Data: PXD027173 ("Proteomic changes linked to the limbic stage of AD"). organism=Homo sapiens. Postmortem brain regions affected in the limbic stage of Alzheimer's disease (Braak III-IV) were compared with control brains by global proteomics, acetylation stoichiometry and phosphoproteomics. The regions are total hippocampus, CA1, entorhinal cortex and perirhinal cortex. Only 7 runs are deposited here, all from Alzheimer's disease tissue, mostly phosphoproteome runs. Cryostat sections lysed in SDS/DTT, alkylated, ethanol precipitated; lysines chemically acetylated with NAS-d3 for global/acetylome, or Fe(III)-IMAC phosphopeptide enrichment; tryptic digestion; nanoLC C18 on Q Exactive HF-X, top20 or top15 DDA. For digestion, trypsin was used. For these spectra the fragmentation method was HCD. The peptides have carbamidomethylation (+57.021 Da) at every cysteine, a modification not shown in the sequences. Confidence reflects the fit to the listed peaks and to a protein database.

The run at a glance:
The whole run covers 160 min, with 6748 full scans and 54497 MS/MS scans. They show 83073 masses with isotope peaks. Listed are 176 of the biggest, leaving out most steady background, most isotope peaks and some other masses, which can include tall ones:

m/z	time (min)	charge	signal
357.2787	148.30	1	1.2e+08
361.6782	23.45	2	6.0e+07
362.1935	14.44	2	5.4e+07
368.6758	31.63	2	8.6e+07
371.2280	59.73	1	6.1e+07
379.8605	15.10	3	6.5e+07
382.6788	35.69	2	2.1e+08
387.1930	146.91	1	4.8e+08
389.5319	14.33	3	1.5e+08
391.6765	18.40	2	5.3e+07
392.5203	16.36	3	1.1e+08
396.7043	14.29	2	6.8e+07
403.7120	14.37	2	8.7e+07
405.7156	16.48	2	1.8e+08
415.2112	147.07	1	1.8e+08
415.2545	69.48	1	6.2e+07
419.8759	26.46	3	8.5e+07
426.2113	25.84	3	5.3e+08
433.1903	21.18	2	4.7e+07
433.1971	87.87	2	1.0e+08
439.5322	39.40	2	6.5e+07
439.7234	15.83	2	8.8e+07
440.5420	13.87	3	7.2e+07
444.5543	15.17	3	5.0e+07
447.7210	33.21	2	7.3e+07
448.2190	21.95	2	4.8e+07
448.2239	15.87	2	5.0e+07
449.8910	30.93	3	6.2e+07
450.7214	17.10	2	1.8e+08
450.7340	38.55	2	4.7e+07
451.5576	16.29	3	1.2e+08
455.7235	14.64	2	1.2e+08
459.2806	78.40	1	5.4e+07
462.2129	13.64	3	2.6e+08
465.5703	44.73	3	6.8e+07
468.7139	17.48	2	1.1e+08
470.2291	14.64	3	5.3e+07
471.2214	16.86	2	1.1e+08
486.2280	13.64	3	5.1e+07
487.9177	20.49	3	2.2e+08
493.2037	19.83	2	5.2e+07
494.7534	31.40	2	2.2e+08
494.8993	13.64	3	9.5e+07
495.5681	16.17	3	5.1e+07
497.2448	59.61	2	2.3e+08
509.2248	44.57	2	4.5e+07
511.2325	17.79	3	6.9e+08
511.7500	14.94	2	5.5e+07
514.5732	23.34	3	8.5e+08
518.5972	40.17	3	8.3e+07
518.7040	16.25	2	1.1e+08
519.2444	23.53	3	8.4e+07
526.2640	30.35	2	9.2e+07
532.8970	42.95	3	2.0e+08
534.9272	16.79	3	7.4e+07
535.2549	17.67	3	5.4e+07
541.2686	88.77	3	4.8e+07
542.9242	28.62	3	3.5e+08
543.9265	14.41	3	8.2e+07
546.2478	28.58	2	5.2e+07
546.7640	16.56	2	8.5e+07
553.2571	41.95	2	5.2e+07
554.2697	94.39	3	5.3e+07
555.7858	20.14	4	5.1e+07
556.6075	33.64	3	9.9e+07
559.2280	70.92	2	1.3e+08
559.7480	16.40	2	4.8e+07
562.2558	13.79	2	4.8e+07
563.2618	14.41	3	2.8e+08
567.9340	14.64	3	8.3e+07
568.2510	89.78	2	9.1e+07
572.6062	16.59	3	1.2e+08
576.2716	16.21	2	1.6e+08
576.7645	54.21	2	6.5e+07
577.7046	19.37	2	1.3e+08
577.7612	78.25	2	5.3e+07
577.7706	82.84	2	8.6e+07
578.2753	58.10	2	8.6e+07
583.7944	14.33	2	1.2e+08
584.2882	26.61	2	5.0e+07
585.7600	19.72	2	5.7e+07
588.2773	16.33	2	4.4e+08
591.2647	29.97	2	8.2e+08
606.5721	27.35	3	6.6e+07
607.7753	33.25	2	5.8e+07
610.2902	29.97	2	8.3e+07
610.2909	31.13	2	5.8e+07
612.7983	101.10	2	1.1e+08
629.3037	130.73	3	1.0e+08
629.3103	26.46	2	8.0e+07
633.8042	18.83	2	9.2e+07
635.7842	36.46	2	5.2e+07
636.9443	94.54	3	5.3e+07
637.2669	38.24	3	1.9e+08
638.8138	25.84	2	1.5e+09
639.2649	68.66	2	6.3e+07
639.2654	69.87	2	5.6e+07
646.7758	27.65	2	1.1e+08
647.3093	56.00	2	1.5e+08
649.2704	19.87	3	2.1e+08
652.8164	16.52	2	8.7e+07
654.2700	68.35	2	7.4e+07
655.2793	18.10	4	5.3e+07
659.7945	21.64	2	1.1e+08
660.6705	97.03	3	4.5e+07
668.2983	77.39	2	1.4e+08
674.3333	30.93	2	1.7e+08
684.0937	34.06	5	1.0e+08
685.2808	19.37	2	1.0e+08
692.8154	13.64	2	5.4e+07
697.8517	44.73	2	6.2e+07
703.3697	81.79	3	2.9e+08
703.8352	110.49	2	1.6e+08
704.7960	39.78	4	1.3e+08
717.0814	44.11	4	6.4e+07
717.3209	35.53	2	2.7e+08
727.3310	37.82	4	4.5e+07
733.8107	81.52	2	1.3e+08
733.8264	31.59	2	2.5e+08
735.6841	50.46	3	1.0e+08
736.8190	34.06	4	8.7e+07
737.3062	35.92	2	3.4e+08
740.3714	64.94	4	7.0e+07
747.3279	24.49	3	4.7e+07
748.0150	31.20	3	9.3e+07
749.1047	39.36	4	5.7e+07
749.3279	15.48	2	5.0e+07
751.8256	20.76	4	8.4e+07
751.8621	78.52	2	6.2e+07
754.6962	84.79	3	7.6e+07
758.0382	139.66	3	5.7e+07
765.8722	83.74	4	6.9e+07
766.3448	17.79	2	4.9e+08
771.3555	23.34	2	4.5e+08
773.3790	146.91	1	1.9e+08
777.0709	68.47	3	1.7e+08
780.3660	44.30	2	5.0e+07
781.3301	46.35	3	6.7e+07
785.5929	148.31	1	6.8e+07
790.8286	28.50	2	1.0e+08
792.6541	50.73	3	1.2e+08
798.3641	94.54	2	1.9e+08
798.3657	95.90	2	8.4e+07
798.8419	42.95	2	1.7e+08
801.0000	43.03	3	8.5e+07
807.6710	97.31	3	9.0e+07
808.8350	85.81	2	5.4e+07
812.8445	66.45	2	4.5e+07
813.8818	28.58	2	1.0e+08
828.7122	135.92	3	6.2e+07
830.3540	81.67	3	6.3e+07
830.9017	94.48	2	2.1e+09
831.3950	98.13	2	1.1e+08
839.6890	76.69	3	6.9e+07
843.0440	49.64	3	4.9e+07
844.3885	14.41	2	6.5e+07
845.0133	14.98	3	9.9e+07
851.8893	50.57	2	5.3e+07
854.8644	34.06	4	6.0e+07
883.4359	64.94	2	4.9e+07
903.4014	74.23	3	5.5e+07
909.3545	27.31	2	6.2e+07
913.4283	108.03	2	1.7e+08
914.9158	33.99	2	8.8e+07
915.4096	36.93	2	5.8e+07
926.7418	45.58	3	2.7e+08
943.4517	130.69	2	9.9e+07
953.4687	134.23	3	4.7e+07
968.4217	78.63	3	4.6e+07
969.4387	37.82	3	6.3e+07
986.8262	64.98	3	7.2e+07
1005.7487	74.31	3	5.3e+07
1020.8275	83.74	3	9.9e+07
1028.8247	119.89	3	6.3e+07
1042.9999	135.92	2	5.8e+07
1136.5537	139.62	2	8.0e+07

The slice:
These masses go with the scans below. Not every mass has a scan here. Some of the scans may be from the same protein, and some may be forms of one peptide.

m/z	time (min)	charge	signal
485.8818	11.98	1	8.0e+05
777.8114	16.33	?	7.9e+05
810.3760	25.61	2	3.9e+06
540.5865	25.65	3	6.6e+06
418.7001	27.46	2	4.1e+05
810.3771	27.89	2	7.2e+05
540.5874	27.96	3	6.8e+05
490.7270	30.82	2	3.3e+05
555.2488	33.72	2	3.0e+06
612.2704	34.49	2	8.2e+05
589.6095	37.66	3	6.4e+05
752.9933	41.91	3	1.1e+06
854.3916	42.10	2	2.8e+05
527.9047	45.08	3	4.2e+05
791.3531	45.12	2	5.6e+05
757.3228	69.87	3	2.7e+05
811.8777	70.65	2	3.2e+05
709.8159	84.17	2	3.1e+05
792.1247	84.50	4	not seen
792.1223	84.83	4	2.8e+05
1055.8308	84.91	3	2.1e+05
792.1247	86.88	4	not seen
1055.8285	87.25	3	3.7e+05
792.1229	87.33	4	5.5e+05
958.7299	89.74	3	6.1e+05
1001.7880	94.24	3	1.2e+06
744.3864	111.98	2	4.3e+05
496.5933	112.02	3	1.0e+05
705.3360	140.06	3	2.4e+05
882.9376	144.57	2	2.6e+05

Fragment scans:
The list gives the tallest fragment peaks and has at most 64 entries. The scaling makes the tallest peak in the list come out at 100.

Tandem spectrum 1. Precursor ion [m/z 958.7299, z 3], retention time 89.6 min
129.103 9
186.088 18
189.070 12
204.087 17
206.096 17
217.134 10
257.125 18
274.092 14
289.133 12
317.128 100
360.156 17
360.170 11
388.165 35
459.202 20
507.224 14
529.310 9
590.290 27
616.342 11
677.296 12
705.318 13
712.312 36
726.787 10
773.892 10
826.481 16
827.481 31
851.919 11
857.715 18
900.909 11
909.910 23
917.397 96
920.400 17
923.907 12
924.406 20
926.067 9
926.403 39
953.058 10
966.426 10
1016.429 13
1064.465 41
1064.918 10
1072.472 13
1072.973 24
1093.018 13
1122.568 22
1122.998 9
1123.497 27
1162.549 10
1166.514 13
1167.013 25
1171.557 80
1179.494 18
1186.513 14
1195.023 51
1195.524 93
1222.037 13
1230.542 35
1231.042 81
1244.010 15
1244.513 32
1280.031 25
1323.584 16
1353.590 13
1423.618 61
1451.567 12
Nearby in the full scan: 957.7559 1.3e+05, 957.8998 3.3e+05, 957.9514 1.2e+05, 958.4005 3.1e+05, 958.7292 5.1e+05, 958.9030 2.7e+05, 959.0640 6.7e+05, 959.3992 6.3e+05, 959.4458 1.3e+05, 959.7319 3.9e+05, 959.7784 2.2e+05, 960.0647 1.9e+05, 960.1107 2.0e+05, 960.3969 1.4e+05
Proposed peptide: MGQAGSTIS[+79.9663]N[+0.9840]SHAQPFDFPDDNQNSK, moderate, 80% or MGQAGSTIS[+79.9663]NSHAQ[+0.9840]PFDFPDDNQNSK, very low, 10%
From: Gap junction alpha-1 protein (GJA1, P17302)
Fragment matches under the best match: {"y5": 590.290, "y6": 705.318, "y8": 917.397, "y8++": 459.202, "y9": 1064.465, "y10": 1179.494, "y12": 1423.618, "y12++": 712.312, "y16++": 923.907, "y18++": 1064.918, "y22++": 1244.010, "b2": 189.070, "b3": 317.128, "b4": 388.165, "b14": 1451.567, "y1-H2O": 129.103, "y19-H3PO4++": 1072.472, "y20-H3PO4++": 1122.998, "y21-H3PO4++": 1166.514, "y22-H3PO4++": 1195.023, "y23-H3PO4++": 1230.542, "b14-H3PO4": 1353.590, "b14-H3PO4++": 677.296, "a3": 289.133, "a4": 360.170, "p-H3PO4+++": 926.067, "p-NH3+++": 953.058, "int(GQ)": 186.088, "int(GQA)": 257.125, "int(PFD)": 360.156, "int(PFDF)": 507.224, "y16++ M+1": 924.406, "y19-H3PO4++ M+1": 1072.973, "y21-H3PO4++ M+1": 1167.013, "y22-H3PO4++ M+1": 1195.524, "y23-H3PO4++ M+1": 1231.042, "y22++ M+1": 1244.513}

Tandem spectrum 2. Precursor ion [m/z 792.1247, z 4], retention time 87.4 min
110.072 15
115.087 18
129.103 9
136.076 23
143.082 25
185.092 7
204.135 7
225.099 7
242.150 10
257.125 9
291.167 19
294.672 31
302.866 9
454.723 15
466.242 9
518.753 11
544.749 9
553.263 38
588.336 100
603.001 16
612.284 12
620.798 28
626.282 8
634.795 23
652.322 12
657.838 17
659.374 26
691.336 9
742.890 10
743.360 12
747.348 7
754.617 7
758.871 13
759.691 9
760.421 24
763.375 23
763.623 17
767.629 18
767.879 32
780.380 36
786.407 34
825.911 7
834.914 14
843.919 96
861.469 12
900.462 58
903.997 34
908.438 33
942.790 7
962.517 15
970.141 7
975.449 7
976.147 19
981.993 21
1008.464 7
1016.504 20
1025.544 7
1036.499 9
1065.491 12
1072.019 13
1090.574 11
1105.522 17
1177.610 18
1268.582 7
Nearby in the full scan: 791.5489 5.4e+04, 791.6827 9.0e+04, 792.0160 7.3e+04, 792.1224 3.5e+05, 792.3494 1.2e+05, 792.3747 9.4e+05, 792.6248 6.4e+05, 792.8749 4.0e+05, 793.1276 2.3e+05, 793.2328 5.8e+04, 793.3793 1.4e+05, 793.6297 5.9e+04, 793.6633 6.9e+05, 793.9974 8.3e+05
Proposed peptide: AAVSHWQQQS[+79.9663]YLDSGIHSGATTTAPSLSGK, very high, 99%
From: Catenin beta-1 (CTNNB1, P35222)
Fragment matches: {"y2": 204.135, "y3": 291.167, "y6": 588.336, "y6++": 294.672, "y7": 659.374, "y8": 760.421, "y9": 861.469, "y10": 962.517, "y12": 1090.574, "y13": 1177.610, "y14++": 657.838, "y16++": 742.890, "y17++": 786.407, "y18++": 843.919, "y19++": 900.462, "y20++": 981.993, "y21++": 1065.491, "y27+++": 975.449, "y28+++": 1008.464, "b2": 143.082, "b3": 242.150, "b5": 466.242, "b6": 652.322, "b7": 780.380, "b8": 908.438, "b8++": 454.723, "b9": 1036.499, "b9++": 518.753, "y1-H2O": 129.103, "y18-H2O++": 834.914, "y21-H3PO4++": 1016.504, "b10-H3PO4": 1105.522, "b10-H3PO4++": 553.263, "b11-H3PO4": 1268.582, "b11-H3PO4++": 634.795, "b12-H3PO4++": 691.336, "a2": 115.087, "p-H3PO4++++": 767.629, "int(PS)": 185.092, "int(SH)": 225.099, "int(QQ)": 257.125, "imm H": 110.072, "imm Y": 136.076, "p-H3PO4++++ M+1": 767.879}

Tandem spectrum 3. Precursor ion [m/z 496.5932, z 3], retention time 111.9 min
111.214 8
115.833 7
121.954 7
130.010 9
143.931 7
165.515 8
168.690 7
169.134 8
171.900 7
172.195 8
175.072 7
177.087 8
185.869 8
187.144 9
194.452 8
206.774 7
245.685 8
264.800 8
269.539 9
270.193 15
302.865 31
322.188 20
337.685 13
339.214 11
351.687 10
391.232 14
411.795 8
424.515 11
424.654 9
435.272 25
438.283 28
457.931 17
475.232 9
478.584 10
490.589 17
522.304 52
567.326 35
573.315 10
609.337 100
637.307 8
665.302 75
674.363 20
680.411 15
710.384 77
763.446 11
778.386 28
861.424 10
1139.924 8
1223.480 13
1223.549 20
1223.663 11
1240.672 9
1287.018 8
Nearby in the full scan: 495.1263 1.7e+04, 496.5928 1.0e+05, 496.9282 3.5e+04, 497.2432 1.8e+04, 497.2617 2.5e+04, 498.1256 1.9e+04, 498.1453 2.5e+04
Proposed peptide: RLS[+79.9663]VELTSSLFR, very high, 99%
From: Catenin beta-1 (CTNNB1, P35222)
Fragment matches: {"y2": 322.188, "y3": 435.272, "y4": 522.304, "y5": 609.337, "y6": 710.384, "b2": 270.193, "b5": 665.302, "b6": 778.386, "b3-H3PO4": 339.214, "b4-H3PO4": 438.283, "b5-H3PO4": 567.326, "b6-H3PO4": 680.411, "b7-H2O": 861.424, "b7-H3PO4++": 391.232, "a5": 637.307, "p-H2O+++": 490.589, "int(SS)": 175.072}

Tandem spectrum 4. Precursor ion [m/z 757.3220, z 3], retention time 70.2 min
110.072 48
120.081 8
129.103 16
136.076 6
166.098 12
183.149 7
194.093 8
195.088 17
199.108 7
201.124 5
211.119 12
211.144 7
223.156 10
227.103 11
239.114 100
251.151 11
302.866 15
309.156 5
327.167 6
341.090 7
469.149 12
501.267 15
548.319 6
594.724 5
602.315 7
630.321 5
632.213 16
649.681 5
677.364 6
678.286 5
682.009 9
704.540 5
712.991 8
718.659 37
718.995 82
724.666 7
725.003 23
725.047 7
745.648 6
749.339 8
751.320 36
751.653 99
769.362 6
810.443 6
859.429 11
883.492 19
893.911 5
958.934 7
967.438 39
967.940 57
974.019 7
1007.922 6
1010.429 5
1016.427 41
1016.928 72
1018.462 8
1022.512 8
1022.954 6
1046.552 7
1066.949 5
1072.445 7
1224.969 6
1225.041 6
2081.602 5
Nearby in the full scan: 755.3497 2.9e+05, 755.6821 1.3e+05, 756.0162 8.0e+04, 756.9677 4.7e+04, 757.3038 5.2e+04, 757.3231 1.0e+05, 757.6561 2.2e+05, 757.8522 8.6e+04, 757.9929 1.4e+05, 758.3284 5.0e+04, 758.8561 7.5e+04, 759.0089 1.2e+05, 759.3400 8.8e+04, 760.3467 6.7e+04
Proposed peptide: HTPLVEFEEEESDKRES[+79.9663]E, moderate, 65% or HTPLVEFEEEES[+79.9663]DKRESE, very low, 20%
From: Methylcrotonoyl-CoA carboxylase subunit alpha, mitochondrial (MCCC1, Q96RQ3)
Fragment matches under the best match: {"y9++": 594.724, "y16++": 1016.427, "y17++": 1066.949, "b2": 239.114, "b5": 548.319, "b6": 677.364, "y5-H3PO4": 630.321, "y16-H3PO4++": 967.438, "y16-NH3++": 1007.922, "a2": 211.119, "p-H3PO4+++": 724.666, "p-H2O+++": 751.320, "p-NH3+++": 751.653, "imm H": 110.072, "imm F": 120.081, "y16-H3PO4++ M+1": 967.940, "y16++ M+1": 1016.928}

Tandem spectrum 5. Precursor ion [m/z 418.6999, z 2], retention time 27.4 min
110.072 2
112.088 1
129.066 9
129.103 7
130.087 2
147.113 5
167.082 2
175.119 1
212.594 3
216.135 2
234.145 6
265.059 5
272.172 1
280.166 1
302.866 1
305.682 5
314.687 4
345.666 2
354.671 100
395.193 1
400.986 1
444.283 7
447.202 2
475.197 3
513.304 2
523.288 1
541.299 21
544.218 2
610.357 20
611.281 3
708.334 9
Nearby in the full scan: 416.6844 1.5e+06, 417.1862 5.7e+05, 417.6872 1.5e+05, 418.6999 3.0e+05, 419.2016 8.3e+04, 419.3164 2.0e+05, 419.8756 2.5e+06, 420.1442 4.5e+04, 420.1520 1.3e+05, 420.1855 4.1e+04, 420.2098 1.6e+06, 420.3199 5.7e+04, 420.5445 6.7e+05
Proposed peptide: GAPS[+79.9663]PLSK, very high, 99%
From: Clathrin coat assembly protein AP180 (SNAP91, O60641)
Fragment matches: {"y1": 147.113, "y2": 234.145, "y4": 444.283, "y5": 611.281, "y6": 708.334, "y6++": 354.671, "b2": 129.066, "y1-H2O": 129.103, "y1-NH3": 130.087, "y2-H2O": 216.135, "y5-H3PO4": 513.304, "y6-H3PO4": 610.357, "y6-H3PO4++": 305.682, "y6-H2O++": 345.666, "int(PS[+79.9663])": 265.059, "int(PS[+79.9663]PL)": 475.197}

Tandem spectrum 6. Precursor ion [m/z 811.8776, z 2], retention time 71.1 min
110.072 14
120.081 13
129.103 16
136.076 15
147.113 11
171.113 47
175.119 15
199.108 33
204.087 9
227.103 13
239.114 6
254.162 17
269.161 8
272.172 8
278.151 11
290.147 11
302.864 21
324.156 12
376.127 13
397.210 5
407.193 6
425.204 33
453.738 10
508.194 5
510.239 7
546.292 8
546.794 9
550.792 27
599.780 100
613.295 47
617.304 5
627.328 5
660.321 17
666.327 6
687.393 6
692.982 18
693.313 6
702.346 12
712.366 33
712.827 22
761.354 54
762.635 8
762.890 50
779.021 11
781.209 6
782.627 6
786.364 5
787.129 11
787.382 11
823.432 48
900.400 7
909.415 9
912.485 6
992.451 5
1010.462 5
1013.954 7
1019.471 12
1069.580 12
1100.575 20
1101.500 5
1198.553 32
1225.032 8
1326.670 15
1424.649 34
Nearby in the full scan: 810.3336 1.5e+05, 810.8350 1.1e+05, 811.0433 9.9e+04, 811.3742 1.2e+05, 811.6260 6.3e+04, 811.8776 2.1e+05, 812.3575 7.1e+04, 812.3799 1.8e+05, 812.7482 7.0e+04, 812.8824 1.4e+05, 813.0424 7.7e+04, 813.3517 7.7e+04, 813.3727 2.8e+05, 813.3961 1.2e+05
Proposed peptide: TPPEPPT[+79.9663]PLPPEDR, very high, 99%
From: Tyrosine-protein phosphatase non-receptor type 5 (PTPN5, P54829)
Fragment matches: {"y1": 175.119, "y2": 290.147, "y5": 613.295, "y7": 823.432, "y9": 1101.500, "y10": 1198.553, "y10++": 599.780, "y12": 1424.649, "y12++": 712.827, "y13++": 761.354, "b2": 199.108, "b4": 425.204, "b9": 1010.462, "y8-H3PO4++": 453.738, "y10-H3PO4": 1100.575, "y10-H3PO4++": 550.792, "y12-H3PO4": 1326.670, "y13-H3PO4++": 712.366, "b3-H2O": 278.151, "b4-H2O": 407.193, "b7-H3PO4": 702.346, "b9-H3PO4": 912.485, "b9-H2O": 992.451, "a2": 171.113, "a4": 397.210, "p-H3PO4++": 762.890, "int(PE)": 227.103, "int(PPE)": 324.156, "int(PPT[+79.9663])": 376.127}

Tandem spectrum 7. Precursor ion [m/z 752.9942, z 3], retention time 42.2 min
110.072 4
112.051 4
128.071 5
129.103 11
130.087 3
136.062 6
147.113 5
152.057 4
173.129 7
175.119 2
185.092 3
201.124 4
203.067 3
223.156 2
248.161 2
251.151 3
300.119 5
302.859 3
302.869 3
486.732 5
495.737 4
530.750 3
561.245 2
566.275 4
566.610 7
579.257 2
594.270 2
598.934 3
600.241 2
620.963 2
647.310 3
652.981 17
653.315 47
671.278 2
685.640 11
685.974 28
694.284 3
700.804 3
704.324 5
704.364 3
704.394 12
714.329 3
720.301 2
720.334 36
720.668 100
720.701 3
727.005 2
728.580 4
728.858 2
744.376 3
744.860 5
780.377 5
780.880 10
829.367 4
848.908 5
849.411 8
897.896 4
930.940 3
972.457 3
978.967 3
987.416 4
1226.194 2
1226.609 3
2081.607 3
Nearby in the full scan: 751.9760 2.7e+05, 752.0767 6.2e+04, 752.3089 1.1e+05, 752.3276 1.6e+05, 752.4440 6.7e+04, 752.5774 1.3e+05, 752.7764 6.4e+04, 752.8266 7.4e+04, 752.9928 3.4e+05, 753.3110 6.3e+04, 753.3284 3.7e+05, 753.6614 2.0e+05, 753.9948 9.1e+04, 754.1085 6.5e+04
Proposed peptide: SDPYHATSGALS[+79.9663]PAKDCGSQK, very high, 98%
From: Gap junction alpha-1 protein (GJA1, P17302)
Fragment matches: {"y1": 147.113, "y5": 579.257, "y6": 694.284, "y9++": 495.737, "y16++": 829.367, "y17++": 897.896, "y19+++": 685.640, "b2": 203.067, "b3": 300.119, "b5": 600.241, "b6": 671.278, "b10": 987.416, "y1-H2O": 129.103, "y1-NH3": 130.087, "y5-H2O": 561.245, "y9-H2O": 972.457, "y9-H2O++": 486.732, "y15-H3PO4++": 744.860, "y16-H3PO4++": 780.377, "y17-H3PO4++": 848.908, "y19-H3PO4++": 978.967, "p-H3PO4+++": 720.334, "imm H": 110.072, "y16-H3PO4++ M+1": 780.880, "y17-H3PO4++ M+1": 849.411}

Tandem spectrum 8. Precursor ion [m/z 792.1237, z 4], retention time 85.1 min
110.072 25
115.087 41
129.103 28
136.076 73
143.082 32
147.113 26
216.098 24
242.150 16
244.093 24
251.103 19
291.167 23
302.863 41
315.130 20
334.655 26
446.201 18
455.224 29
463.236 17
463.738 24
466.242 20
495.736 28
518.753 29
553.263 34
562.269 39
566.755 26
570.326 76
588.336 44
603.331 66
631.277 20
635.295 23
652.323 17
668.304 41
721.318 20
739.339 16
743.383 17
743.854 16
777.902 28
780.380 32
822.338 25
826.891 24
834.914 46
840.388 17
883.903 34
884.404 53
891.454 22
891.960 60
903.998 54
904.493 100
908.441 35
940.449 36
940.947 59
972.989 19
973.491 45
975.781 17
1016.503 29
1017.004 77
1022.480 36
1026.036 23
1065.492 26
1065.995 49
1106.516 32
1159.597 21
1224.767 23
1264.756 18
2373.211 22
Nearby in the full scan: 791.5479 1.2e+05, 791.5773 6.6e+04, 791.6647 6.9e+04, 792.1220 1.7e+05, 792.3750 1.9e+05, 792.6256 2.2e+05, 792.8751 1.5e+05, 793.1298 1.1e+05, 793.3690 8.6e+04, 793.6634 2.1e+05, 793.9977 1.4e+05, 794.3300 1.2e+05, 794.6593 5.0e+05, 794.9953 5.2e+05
Same precursor as scan 2, but 2 min earlier. A modification may sit on another residue here, which would move the fragments between the two sites. Shared peaks include that scan's b3, b5, b6, b7, b8, b9++, y3 and y21++.
Proposed peptide: AAVSHWQQQSYLDSGIHSGATTTAPS[+79.9663]LSGK, high, 90% or AAVSHWQQQSYLDSGIHSGATTTAPSLS[+79.9663]GK, very low, 5%
From: Catenin beta-1 (CTNNB1, P35222)
Fragment matches under the best match: {"y1": 147.113, "y3": 291.167, "y6": 668.304, "y6++": 334.655, "y7": 739.339, "y8": 840.388, "y18++": 883.903, "y19++": 940.449, "y21++": 1065.492, "b2": 143.082, "b3": 242.150, "b5": 466.242, "b6": 652.323, "b7": 780.380, "b8": 908.441, "b9++": 518.753, "b10++": 562.269, "y1-H2O": 129.103, "y6-H3PO4": 570.326, "y13-H3PO4": 1159.597, "y18-H3PO4++": 834.914, "y19-H3PO4++": 891.454, "y20-H3PO4++": 972.989, "y21-H3PO4++": 1016.503, "b10-H2O++": 553.263, "a2": 115.087, "int(QS)": 216.098, "int(SY)": 251.103, "imm H": 110.072, "imm Y": 136.076, "y18++ M+1": 884.404, "y19++ M+1": 940.947, "y21++ M+1": 1065.995}

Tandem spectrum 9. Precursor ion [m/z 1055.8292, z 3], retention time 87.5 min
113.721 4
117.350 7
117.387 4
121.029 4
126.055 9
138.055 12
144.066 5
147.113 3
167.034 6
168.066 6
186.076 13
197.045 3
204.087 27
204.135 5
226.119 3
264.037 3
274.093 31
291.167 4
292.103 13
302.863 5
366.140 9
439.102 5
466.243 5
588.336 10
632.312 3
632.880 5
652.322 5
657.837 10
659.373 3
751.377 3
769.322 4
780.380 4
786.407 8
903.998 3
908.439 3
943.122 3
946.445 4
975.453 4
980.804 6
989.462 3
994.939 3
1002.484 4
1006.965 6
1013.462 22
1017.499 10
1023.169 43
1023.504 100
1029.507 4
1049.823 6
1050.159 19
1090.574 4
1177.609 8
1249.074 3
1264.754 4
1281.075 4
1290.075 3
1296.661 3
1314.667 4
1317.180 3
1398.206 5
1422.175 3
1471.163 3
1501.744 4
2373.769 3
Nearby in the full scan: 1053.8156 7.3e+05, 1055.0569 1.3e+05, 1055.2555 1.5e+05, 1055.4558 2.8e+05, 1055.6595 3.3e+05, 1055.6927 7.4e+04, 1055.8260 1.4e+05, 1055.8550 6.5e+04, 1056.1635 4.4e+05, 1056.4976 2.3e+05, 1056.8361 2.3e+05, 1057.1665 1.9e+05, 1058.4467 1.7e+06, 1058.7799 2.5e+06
Same neutral mass as scan 8, in a different charge state, but 2 min later. A modification may sit on another residue here, which would move the fragments between the two sites. Shared peaks include that scan's b5, b6, b7, b8, y1 and y3.
Proposed peptide: AAVSHWQQQS[+79.9663]YLDSGIHSGATTTAPSLSGK, moderate, 75% or AAVSHWQQQSY[+79.9663]LDSGIHSGATTTAPSLSGK, very low, 15%
From: Catenin beta-1 (CTNNB1, P35222)
Fragment matches under the best match: {"y1": 147.113, "y2": 204.135, "y3": 291.167, "y6": 588.336, "y7": 659.373, "y12": 1090.574, "y13": 1177.609, "y14": 1314.667, "y14++": 657.837, "y17++": 786.407, "y27+++": 975.453, "b5": 466.243, "b6": 652.322, "b7": 780.380, "b8": 908.439, "b17++": 994.939, "y14-H2O": 1296.661, "y24-NH3++": 1249.074, "b18-H3PO4++": 989.462, "p-H3PO4+++": 1023.169, "p-H2O+++": 1049.823, "p-NH3+++": 1050.159, "p-H3PO4+++ M+1": 1023.504}

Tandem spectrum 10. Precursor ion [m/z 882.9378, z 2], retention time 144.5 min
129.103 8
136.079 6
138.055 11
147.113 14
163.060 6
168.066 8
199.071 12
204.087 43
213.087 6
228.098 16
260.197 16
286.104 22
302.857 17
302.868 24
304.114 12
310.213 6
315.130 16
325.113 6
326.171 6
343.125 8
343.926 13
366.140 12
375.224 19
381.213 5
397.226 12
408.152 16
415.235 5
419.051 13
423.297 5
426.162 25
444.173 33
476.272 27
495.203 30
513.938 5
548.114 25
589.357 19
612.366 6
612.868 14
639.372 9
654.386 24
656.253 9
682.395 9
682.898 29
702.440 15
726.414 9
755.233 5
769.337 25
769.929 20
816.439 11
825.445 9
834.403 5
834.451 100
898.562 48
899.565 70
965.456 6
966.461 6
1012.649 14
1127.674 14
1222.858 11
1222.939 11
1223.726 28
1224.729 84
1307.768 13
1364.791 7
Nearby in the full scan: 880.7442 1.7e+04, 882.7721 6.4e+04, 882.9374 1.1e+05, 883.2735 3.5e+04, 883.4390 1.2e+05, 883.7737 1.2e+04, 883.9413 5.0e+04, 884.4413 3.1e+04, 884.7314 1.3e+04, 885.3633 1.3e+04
Proposed peptide: [+42.0106]-SSSGT[+79.9663]PDLPVLLTDLK, high, 90%
From: Aldehyde dehydrogenase 1A1 (ALDH1A1, P00352)
Fragment matches: {"y1": 147.113, "y2": 260.197, "y3": 375.224, "y4": 476.272, "y5": 589.357, "y6": 702.440, "y8": 898.562, "y11": 1223.726, "y11++": 612.366, "b3": 304.114, "y1-H2O": 129.103, "y13-H3PO4++": 682.395, "b2-H2O": 199.071, "b3-H2O": 286.104, "b4-H2O": 343.125, "b5-H3PO4": 444.173, "b7-H3PO4": 656.253, "b8-H3PO4": 769.337, "b10-H3PO4": 965.456, "int(LPV)": 310.213, "int(PDL)": 326.171, "int(LPVL)": 423.297, "int(PVLLTD)": 639.372, "b10-H3PO4 M+1": 966.461}

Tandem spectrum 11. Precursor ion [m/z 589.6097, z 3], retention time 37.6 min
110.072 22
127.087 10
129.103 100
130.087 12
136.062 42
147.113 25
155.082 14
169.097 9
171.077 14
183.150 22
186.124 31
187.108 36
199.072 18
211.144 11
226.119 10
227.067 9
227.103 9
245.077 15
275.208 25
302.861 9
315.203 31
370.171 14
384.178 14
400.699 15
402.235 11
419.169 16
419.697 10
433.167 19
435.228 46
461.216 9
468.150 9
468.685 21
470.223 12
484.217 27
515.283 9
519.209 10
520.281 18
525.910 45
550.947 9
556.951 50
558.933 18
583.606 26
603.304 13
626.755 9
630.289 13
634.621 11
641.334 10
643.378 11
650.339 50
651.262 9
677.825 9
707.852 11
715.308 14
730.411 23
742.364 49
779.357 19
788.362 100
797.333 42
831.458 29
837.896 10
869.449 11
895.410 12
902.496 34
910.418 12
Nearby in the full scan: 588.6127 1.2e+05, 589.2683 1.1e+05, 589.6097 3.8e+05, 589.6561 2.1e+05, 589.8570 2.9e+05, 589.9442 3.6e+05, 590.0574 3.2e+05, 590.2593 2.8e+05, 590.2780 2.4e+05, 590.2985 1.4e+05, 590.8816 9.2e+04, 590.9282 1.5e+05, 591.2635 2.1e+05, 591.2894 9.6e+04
Proposed peptide: GKS[+79.9663]DPYHATSGALSPAK, very high, 99%
From: Gap junction alpha-1 protein (GJA1, P17302)
Fragment matches: {"y1": 147.113, "y3": 315.203, "y4": 402.235, "y7": 643.378, "y8": 730.411, "y9": 831.458, "y10": 902.496, "y11++": 520.281, "y13++": 650.339, "y14++": 707.852, "b2": 186.124, "b4": 468.150, "b7++": 433.167, "b8++": 468.685, "b9++": 519.209, "b12++": 626.755, "y1-H2O": 129.103, "y1-NH3": 130.087, "y13-H2O++": 641.334, "y15-H3PO4++": 742.364, "b2-NH3": 169.097, "b4-H3PO4": 370.171, "b6-H3PO4": 630.289, "b7-H3PO4++": 384.178, "b8-H3PO4++": 419.697, "b9-H3PO4++": 470.223, "b14-H3PO4++": 677.825, "p-H3PO4+++": 556.951, "p-H2O+++": 583.606, "imm H": 110.072}

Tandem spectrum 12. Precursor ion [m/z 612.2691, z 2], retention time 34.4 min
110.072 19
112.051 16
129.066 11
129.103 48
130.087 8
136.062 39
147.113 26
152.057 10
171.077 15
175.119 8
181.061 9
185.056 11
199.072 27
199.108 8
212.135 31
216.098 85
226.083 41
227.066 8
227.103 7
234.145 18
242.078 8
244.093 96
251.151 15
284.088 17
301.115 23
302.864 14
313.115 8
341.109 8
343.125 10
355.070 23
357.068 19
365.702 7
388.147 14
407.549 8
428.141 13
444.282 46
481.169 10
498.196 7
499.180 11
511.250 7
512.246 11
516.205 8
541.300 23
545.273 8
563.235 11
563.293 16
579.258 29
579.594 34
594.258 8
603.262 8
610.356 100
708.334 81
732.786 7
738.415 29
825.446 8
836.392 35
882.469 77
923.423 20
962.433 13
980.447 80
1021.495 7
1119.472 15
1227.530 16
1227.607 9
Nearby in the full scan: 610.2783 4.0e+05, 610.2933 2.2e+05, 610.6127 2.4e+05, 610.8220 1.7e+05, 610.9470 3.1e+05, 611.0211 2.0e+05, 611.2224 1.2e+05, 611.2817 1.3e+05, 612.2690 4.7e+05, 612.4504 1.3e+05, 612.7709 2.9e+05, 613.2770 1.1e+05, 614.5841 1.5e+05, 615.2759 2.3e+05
Relative to scan 5, the neutral mass is about 387.14 Da heavier. Recurring here: scan 5's y1, y2, y4 and y6. Shifted by that mass: scan 5's b2 to 516.205 (b6 here).
Proposed peptide: NEGSGAPS[+79.9663]PLSK, very high, 99%
From: Clathrin coat assembly protein AP180 (SNAP91, O60641)
Fragment matches: {"y1": 147.113, "y2": 234.145, "y4": 444.282, "y6": 708.334, "y8": 836.392, "y9": 923.423, "y10": 980.447, "b2": 244.093, "b3": 301.115, "b4": 388.147, "b6": 516.205, "y1-H2O": 129.103, "y1-NH3": 130.087, "y5-NH3": 594.258, "y6-H3PO4": 610.356, "y8-H3PO4": 738.415, "y9-H3PO4": 825.446, "y10-H3PO4": 882.469, "y10-H2O": 962.433, "b2-H2O": 226.083, "b2-NH3": 227.066, "b3-NH3": 284.088, "b5-NH3": 428.141, "b6-H2O": 498.196, "b6-NH3": 499.180, "a2": 216.098, "p-H2O++": 603.262, "int(GA)": 129.066}

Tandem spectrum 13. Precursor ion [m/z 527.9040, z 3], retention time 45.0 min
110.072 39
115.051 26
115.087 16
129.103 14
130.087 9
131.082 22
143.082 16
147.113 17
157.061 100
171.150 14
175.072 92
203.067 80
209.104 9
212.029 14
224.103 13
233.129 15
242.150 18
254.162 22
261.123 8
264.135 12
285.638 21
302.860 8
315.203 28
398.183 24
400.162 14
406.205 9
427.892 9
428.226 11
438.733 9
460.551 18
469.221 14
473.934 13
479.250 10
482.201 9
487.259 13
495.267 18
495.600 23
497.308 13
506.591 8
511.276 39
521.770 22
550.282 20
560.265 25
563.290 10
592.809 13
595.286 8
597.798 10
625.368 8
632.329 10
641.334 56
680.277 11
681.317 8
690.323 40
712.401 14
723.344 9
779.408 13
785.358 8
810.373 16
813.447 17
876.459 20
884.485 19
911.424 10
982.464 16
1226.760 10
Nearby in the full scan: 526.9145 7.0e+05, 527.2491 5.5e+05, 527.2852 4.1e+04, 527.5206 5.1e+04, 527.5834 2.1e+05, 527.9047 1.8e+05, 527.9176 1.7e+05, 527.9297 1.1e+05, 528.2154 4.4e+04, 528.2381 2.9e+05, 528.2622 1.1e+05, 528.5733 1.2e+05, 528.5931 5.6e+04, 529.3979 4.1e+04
Relative to scan 7, this peptide measures about 675.27 Da lighter. Shared peaks include scan 7's b2 and y1. Moved by the same mass, divided by the ion's charge: that scan's y17++ to 560.265 (y11++ here), y19+++ to 460.551 (y13+++ here).
Proposed peptide: SDPYHATSGALS[+79.9663]PAK, very high, 99%
From: Gap junction alpha-1 protein (GJA1, P17302)
Fragment matches: {"y1": 147.113, "y3": 315.203, "y4": 482.201, "y5": 595.286, "y7": 723.344, "y8": 810.373, "y9": 911.424, "y10": 982.464, "y11++": 560.265, "y13++": 690.323, "y13+++": 460.551, "b2": 203.067, "y1-H2O": 129.103, "y1-NH3": 130.087, "y5-H3PO4": 497.308, "y7-H3PO4": 625.368, "y8-H3PO4": 712.401, "y9-H3PO4": 813.447, "y10-H3PO4": 884.485, "y11-H3PO4++": 511.276, "y12-H3PO4++": 592.809, "y13-H3PO4++": 641.334, "y13-H2O++": 681.317, "a2": 175.072, "int(HA)": 209.104, "int(PY-CO)": 233.129, "int(GAL)": 242.150, "int(PY)": 261.123, "int(PYH)": 398.183, "int(PYHA)": 469.221, "imm H": 110.072}

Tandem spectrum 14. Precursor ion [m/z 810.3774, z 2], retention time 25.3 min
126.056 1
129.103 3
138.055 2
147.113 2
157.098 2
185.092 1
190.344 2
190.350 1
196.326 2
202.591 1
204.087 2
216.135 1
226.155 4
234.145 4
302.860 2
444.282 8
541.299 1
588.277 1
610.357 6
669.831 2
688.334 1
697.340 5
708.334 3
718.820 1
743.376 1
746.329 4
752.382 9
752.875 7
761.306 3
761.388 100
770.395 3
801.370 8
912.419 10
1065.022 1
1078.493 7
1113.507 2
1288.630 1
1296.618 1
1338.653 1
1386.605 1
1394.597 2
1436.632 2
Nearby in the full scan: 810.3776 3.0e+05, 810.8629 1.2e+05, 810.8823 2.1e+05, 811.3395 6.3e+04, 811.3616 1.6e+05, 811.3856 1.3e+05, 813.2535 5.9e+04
Relative to scan 12, the neutral mass is about 396.22 Da heavier. Recurring here: that scan's y1, y2, y4 and y6. Moved by the same mass: scan 12's b6 to 912.419 (b10 here).
Proposed peptide: KPGNNEGSGAPS[+79.9663]PLSK, high, 90%
From: Clathrin coat assembly protein AP180 (SNAP91, O60641)
Fragment matches: {"y1": 147.113, "y2": 234.145, "y4": 444.282, "y6": 708.334, "y14": 1394.597, "y15++": 746.329, "b2": 226.155, "b10": 912.419, "b14": 1386.605, "y1-H2O": 129.103, "y2-H2O": 216.135, "y6-H3PO4": 610.357, "y14-H3PO4": 1296.618, "y15-H3PO4++": 697.340, "b12-H3PO4": 1078.493, "b13-H3PO4++": 588.277, "b14-H3PO4": 1288.630, "b15-H3PO4++": 688.334, "p-H3PO4++": 761.388, "p-H2O++": 801.370}

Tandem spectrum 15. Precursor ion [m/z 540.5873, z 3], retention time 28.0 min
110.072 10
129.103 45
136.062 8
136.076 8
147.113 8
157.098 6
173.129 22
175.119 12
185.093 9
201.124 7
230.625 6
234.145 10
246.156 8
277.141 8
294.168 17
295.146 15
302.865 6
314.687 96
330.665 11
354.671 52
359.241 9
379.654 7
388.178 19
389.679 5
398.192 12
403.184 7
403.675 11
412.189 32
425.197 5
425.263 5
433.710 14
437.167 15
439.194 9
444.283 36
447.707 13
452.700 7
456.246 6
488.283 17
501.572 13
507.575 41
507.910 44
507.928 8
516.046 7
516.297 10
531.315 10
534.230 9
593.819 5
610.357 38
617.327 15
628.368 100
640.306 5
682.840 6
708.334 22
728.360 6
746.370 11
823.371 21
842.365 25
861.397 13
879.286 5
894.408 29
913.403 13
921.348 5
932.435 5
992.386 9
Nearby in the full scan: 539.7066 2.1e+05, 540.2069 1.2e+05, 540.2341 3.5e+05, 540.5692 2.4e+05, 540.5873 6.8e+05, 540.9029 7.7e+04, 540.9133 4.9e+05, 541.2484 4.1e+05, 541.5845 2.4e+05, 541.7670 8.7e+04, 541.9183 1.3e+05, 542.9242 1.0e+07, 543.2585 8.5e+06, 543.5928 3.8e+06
Same neutral mass as scan 14, at another charge, but 3 min later. A modification may sit on another residue here, which would move the fragments between the two sites. Recurring here: scan 14's y1, y2 and y4.
Proposed peptide: KPGNNEGS[+79.9663]GAPSPLSK, high, 90%
From: Clathrin coat assembly protein AP180 (SNAP91, O60641)
Fragment matches: {"y1": 147.113, "y2": 234.145, "y4": 444.283, "y5": 531.315, "y6": 628.368, "y6++": 314.687, "b6": 640.306, "b9": 921.348, "b10": 992.386, "y1-H2O": 129.103, "y6-H2O": 610.357, "b9-H3PO4": 823.371, "b9-H3PO4++": 412.189, "b10-H3PO4": 894.408, "b10-H3PO4++": 447.707, "p-H3PO4+++": 507.928}

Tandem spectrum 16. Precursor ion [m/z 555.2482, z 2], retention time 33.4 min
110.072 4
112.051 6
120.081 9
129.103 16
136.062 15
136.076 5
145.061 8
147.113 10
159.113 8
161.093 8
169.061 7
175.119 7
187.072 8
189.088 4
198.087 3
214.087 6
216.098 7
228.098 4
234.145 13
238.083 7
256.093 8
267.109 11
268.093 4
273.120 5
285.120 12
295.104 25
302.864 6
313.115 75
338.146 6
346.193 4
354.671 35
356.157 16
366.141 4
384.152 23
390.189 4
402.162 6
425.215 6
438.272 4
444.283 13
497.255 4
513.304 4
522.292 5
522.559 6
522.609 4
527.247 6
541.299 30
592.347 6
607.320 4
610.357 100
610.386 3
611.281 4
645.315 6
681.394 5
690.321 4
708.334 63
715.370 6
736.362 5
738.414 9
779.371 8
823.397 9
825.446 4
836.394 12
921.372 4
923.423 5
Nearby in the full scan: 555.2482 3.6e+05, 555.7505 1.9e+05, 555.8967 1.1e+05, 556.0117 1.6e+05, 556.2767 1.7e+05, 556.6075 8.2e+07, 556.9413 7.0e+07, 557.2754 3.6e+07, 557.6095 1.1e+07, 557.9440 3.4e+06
Against scan 12, the neutral mass is about 114.04 Da lighter. Recurring here: scan 12's y1, y2, y4, y6, y8 and y9. Shifted by that mass: scan 12's b3 to 187.072 (b2 here), b6 to 402.162 (b5 here).
Proposed peptide: EGSGAPS[+79.9663]PLSK, very high, 99%
From: Clathrin coat assembly protein AP180 (SNAP91, O60641)
Fragment matches: {"y1": 147.113, "y2": 234.145, "y4": 444.283, "y5": 611.281, "y6": 708.334, "y6++": 354.671, "y7": 779.371, "y7++": 390.189, "y8": 836.394, "y9": 923.423, "b2": 187.072, "b5": 402.162, "y1-H2O": 129.103, "y5-H3PO4": 513.304, "y6-H3PO4": 610.357, "y6-H2O": 690.321, "y7-H3PO4": 681.394, "y8-H3PO4": 738.414, "y9-H3PO4": 825.446, "b2-H2O": 169.061, "b3-H2O": 256.093, "b4-H2O": 313.115, "b5-H2O": 384.152, "int(GS)": 145.061, "int(SGA-H2O)": 198.087, "int(SGA)": 216.098, "int(GSGA)": 273.120}

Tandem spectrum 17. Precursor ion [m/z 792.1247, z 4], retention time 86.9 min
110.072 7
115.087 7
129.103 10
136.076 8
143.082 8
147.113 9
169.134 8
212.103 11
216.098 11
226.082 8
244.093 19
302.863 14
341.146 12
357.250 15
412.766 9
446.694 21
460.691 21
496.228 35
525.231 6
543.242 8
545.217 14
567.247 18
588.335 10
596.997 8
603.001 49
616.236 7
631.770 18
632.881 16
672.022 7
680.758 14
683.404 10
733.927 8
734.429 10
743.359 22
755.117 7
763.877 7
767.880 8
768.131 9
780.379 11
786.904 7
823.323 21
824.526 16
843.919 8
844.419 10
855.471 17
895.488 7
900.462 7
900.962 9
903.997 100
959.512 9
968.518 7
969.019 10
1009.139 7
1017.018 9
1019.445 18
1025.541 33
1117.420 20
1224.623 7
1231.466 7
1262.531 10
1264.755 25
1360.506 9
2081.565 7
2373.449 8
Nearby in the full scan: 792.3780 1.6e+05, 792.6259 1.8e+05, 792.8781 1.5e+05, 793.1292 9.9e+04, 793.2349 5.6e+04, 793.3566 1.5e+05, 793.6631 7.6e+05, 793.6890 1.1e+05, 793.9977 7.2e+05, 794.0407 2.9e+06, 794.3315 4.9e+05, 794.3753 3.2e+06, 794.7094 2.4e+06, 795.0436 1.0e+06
Proposed peptide: VTNHEDGS[+79.9663]PVNEPNETTPLTEPEKLPLK, high, 90%
From: Neural cell adhesion molecule 2 (NCAM2, O15394)
Fragment matches: {"y1": 147.113, "y3": 357.250, "y7": 824.526, "y7++": 412.766, "y11": 1264.755, "y11++": 632.881, "y12++": 683.404, "y13++": 733.927, "y15++": 855.471, "y16++": 903.997, "y16+++": 603.001, "y17++": 968.518, "y18++": 1025.541, "y1-H2O": 129.103, "y16-NH3++": 895.488, "y17-H2O++": 959.512, "y18-NH3++": 1017.018, "int(NEP)": 341.146, "int(PNETT)": 543.242, "imm H": 110.072, "y13++ M+1": 734.429, "y17++ M+1": 969.019}

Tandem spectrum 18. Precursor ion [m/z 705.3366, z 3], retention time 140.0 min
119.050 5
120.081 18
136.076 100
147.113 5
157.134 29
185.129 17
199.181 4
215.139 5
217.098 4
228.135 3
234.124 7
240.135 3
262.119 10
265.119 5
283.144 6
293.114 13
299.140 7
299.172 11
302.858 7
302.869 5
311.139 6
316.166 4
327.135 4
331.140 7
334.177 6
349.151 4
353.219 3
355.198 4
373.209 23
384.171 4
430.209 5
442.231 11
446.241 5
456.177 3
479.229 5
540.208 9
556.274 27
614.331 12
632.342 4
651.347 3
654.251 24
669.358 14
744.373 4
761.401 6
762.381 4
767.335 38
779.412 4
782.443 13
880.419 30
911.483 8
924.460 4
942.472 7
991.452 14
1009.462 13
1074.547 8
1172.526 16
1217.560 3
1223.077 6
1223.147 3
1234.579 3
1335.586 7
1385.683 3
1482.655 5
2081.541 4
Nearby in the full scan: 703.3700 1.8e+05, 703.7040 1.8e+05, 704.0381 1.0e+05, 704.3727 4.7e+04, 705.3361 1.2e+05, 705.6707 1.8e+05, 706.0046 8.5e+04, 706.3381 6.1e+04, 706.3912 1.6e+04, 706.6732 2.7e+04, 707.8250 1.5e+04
Proposed peptide: none found

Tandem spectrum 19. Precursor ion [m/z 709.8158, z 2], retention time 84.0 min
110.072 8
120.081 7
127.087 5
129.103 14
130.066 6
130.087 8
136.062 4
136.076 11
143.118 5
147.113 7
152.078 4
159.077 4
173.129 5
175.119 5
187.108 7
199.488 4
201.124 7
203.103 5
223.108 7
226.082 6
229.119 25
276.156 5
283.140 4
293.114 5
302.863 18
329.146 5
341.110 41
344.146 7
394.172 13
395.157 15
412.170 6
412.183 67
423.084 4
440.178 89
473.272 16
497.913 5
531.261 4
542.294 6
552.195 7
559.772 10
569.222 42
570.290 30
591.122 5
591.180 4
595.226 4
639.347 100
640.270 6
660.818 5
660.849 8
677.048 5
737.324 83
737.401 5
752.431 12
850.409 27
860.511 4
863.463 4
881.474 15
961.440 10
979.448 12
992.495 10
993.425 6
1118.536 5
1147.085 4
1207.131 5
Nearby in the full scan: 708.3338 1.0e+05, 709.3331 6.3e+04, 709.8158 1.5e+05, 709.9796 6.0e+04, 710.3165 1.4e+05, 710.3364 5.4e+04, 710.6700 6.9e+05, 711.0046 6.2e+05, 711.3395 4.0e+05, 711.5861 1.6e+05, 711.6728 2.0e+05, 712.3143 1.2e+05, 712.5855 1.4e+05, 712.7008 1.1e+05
Proposed peptide: [-17.0265]-QNDVEIPS[+79.9663]PTQK, very high, 99%
From: 3',5'-cyclic-AMP phosphodiesterase 4B (PDE4B, Q07343)
Fragment matches: {"y1": 147.113, "y4": 473.272, "y5": 640.270, "y6": 737.324, "y7": 850.409, "y8": 979.448, "b2": 226.082, "b3": 341.110, "b4": 440.178, "b5": 569.222, "y1-H2O": 129.103, "y1-NH3": 130.087, "y5-H3PO4": 542.294, "y6-H3PO4": 639.347, "y7-H3PO4": 752.431, "y8-H3PO4": 881.474, "y8-H2O": 961.440, "b5-NH3": 552.195, "a4": 412.183, "int(VE-CO)": 201.124, "int(VE)": 229.119, "int(NDV)": 329.146, "int(DVE)": 344.146}

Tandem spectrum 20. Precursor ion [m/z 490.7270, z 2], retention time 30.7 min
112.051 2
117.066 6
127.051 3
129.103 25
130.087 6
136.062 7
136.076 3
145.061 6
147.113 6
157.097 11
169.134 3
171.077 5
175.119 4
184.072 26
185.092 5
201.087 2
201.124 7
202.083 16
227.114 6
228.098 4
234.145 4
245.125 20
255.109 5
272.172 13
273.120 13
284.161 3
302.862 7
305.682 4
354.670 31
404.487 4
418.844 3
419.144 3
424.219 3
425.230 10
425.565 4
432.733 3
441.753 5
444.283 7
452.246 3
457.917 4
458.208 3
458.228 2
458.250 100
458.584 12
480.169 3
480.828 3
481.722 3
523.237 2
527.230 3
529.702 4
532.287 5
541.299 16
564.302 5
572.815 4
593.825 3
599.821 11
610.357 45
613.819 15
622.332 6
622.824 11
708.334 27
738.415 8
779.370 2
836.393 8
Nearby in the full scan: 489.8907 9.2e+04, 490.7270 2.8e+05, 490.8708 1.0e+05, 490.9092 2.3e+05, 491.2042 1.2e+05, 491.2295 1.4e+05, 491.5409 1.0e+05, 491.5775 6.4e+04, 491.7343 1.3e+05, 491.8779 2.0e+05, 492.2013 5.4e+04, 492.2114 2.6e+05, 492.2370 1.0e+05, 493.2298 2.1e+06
Compared with scan 16, this peptide measures about 129.04 Da lighter. Shared peaks include that scan's y1, y2, y4, y6, y6++, y7 and y8. Moved by the same mass: scan 16's b5 to 273.120 (b4 here).
Proposed peptide: GSGAPS[+79.9663]PLSK, very high, 99%
From: Clathrin coat assembly protein AP180 (SNAP91, O60641)
Fragment matches: {"y1": 147.113, "y2": 234.145, "y4": 444.283, "y6": 708.334, "y6++": 354.670, "y7": 779.370, "y8": 836.393, "b2": 145.061, "b3": 202.083, "b4": 273.120, "y1-H2O": 129.103, "y1-NH3": 130.087, "y6-H3PO4": 610.357, "y6-H3PO4++": 305.682, "y8-H3PO4": 738.415, "b2-H2O": 127.051, "b3-H2O": 184.072, "b4-H2O": 255.109, "a2": 117.066, "a4": 245.125, "p-H2O++": 481.722}

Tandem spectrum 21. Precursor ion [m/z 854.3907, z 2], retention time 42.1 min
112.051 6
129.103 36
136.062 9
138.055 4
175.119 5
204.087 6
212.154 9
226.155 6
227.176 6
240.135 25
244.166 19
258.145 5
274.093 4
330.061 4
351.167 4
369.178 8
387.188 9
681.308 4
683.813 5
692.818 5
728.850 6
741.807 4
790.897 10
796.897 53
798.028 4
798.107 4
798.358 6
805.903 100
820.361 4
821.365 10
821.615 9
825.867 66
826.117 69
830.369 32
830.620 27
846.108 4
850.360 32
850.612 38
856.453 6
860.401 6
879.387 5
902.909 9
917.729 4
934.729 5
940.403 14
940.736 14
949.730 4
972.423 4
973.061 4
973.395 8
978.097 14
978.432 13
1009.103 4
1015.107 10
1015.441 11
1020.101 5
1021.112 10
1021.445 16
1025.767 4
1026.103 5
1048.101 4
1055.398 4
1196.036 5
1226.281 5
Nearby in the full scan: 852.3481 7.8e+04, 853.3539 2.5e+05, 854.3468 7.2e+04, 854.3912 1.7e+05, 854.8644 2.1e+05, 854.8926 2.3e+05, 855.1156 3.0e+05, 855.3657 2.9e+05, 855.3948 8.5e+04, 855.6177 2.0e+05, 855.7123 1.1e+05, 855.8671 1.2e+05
Proposed peptide: no peptide assigned

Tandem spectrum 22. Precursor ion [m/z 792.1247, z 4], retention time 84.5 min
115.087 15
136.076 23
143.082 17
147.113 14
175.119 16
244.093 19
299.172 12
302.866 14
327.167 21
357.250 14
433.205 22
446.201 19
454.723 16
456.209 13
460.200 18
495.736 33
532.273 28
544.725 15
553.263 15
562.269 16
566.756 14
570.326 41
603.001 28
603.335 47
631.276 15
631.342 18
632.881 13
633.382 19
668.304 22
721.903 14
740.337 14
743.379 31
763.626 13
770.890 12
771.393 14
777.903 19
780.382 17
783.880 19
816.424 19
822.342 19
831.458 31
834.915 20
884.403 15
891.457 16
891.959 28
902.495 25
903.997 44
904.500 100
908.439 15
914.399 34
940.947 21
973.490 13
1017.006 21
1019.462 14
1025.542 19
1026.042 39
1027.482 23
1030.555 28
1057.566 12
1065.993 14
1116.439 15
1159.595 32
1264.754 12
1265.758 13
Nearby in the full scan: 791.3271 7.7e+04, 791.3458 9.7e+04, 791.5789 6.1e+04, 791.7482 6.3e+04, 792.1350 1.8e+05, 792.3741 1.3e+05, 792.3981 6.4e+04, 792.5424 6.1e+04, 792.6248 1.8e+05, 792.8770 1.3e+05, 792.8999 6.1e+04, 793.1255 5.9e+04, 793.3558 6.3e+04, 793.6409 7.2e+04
Same precursor as scan 2, but 3 min earlier. A modification may sit on another residue here, which would move the fragments between the two sites. The peaks in common include scan 2's b2, b7, b8 and b8++.
Proposed peptide: AAVSHWQQQSYLDSGIHSGATTTAPSLS[+79.9663]GK, low, 50% or AAVSHWQQQSYLDSGIHSGATTTAPS[+79.9663]LSGK, low, 40%
From: Catenin beta-1 (CTNNB1, P35222)
Fragment matches under the best match: {"y1": 147.113, "y6": 668.304, "b2": 143.082, "b7": 780.382, "b8": 908.439, "b8++": 454.723, "b10++": 562.269, "y6-H3PO4": 570.326, "y13-H3PO4": 1159.595, "y18-H3PO4++": 834.915, "y19-H3PO4++": 891.457, "b9-NH3": 1019.462, "b10-H2O++": 553.263, "a2": 115.087, "imm Y": 136.076, "y19-H3PO4++ M+1": 891.959}

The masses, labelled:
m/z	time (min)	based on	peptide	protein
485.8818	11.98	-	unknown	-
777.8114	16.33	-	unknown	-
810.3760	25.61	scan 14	KPGNNEGSGAPS[+79.9663]PLSK	SNAP91
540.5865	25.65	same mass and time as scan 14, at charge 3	KPGNNEGSGAPS[+79.9663]PLSK	SNAP91
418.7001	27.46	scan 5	GAPS[+79.9663]PLSK	SNAP91
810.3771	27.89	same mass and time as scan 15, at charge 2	KPGNNEGS[+79.9663]GAPSPLSK	SNAP91
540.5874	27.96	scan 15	KPGNNEGS[+79.9663]GAPSPLSK	SNAP91
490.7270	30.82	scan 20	GSGAPS[+79.9663]PLSK	SNAP91
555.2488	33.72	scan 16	EGSGAPS[+79.9663]PLSK	SNAP91
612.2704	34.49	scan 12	NEGSGAPS[+79.9663]PLSK	SNAP91
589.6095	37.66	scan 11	GKS[+79.9663]DPYHATSGALSPAK	GJA1
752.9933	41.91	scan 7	SDPYHATSGALS[+79.9663]PAKDCGSQK	GJA1
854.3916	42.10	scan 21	unknown	-
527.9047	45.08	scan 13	SDPYHATSGALS[+79.9663]PAK	GJA1
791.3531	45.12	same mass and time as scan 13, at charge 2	SDPYHATSGALS[+79.9663]PAK	GJA1
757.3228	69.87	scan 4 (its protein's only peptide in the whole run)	HTPLVEFEEEESDKRES[+79.9663]E (site uncertain)	MCCC1 (rests on one peptide)
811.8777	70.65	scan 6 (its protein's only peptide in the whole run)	TPPEPPT[+79.9663]PLPPEDR	PTPN5 (rests on one peptide)
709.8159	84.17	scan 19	[-17.0265]-QNDVEIPS[+79.9663]PTQK	PDE4B
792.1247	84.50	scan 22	AAVSHWQQQSYLDSGIHSGATTTAPSLS[+79.9663]GK (site uncertain)	CTNNB1
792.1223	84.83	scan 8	AAVSHWQQQSYLDSGIHSGATTTAPS[+79.9663]LSGK (site uncertain)	CTNNB1
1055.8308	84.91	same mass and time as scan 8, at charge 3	AAVSHWQQQSYLDSGIHSGATTTAPS[+79.9663]LSGK (site uncertain)	CTNNB1
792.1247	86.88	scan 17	VTNHEDGS[+79.9663]PVNEPNETTPLTEPEKLPLK	NCAM2
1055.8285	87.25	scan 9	AAVSHWQQQS[+79.9663]YLDSGIHSGATTTAPSLSGK (site uncertain)	CTNNB1
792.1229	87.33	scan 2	AAVSHWQQQS[+79.9663]YLDSGIHSGATTTAPSLSGK	CTNNB1
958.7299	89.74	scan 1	MGQAGSTIS[+79.9663]N[+0.9840]SHAQPFDFPDDNQNSK (uncertain)	GJA1
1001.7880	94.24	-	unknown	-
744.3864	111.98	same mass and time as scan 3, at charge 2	RLS[+79.9663]VELTSSLFR	CTNNB1
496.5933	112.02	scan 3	RLS[+79.9663]VELTSSLFR	CTNNB1
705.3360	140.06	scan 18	unknown	-
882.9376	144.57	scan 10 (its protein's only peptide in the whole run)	[+42.0106]-SSSGT[+79.9663]PDLPVLLTDLK	ALDH1A1 (rests on one peptide)

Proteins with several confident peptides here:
- Scans 1, 7, 11 and 13: 4 peptides of Gap junction alpha-1 protein (GJA1, P17302). These scans cover residues 242-264 and 320-345 of its 382 residues.
- Scans 2, 3, 8, 9 and 22: 2 peptides of Catenin beta-1 (CTNNB1, P35222). These scans cover residues 20-49 and 673-684 of its 781 residues.
- Scans 5, 12, 14, 15, 16 and 20: 5 peptides of Clathrin coat assembly protein AP180 (SNAP91, O60641). These scans cover residues 289-304 of its 907 residues.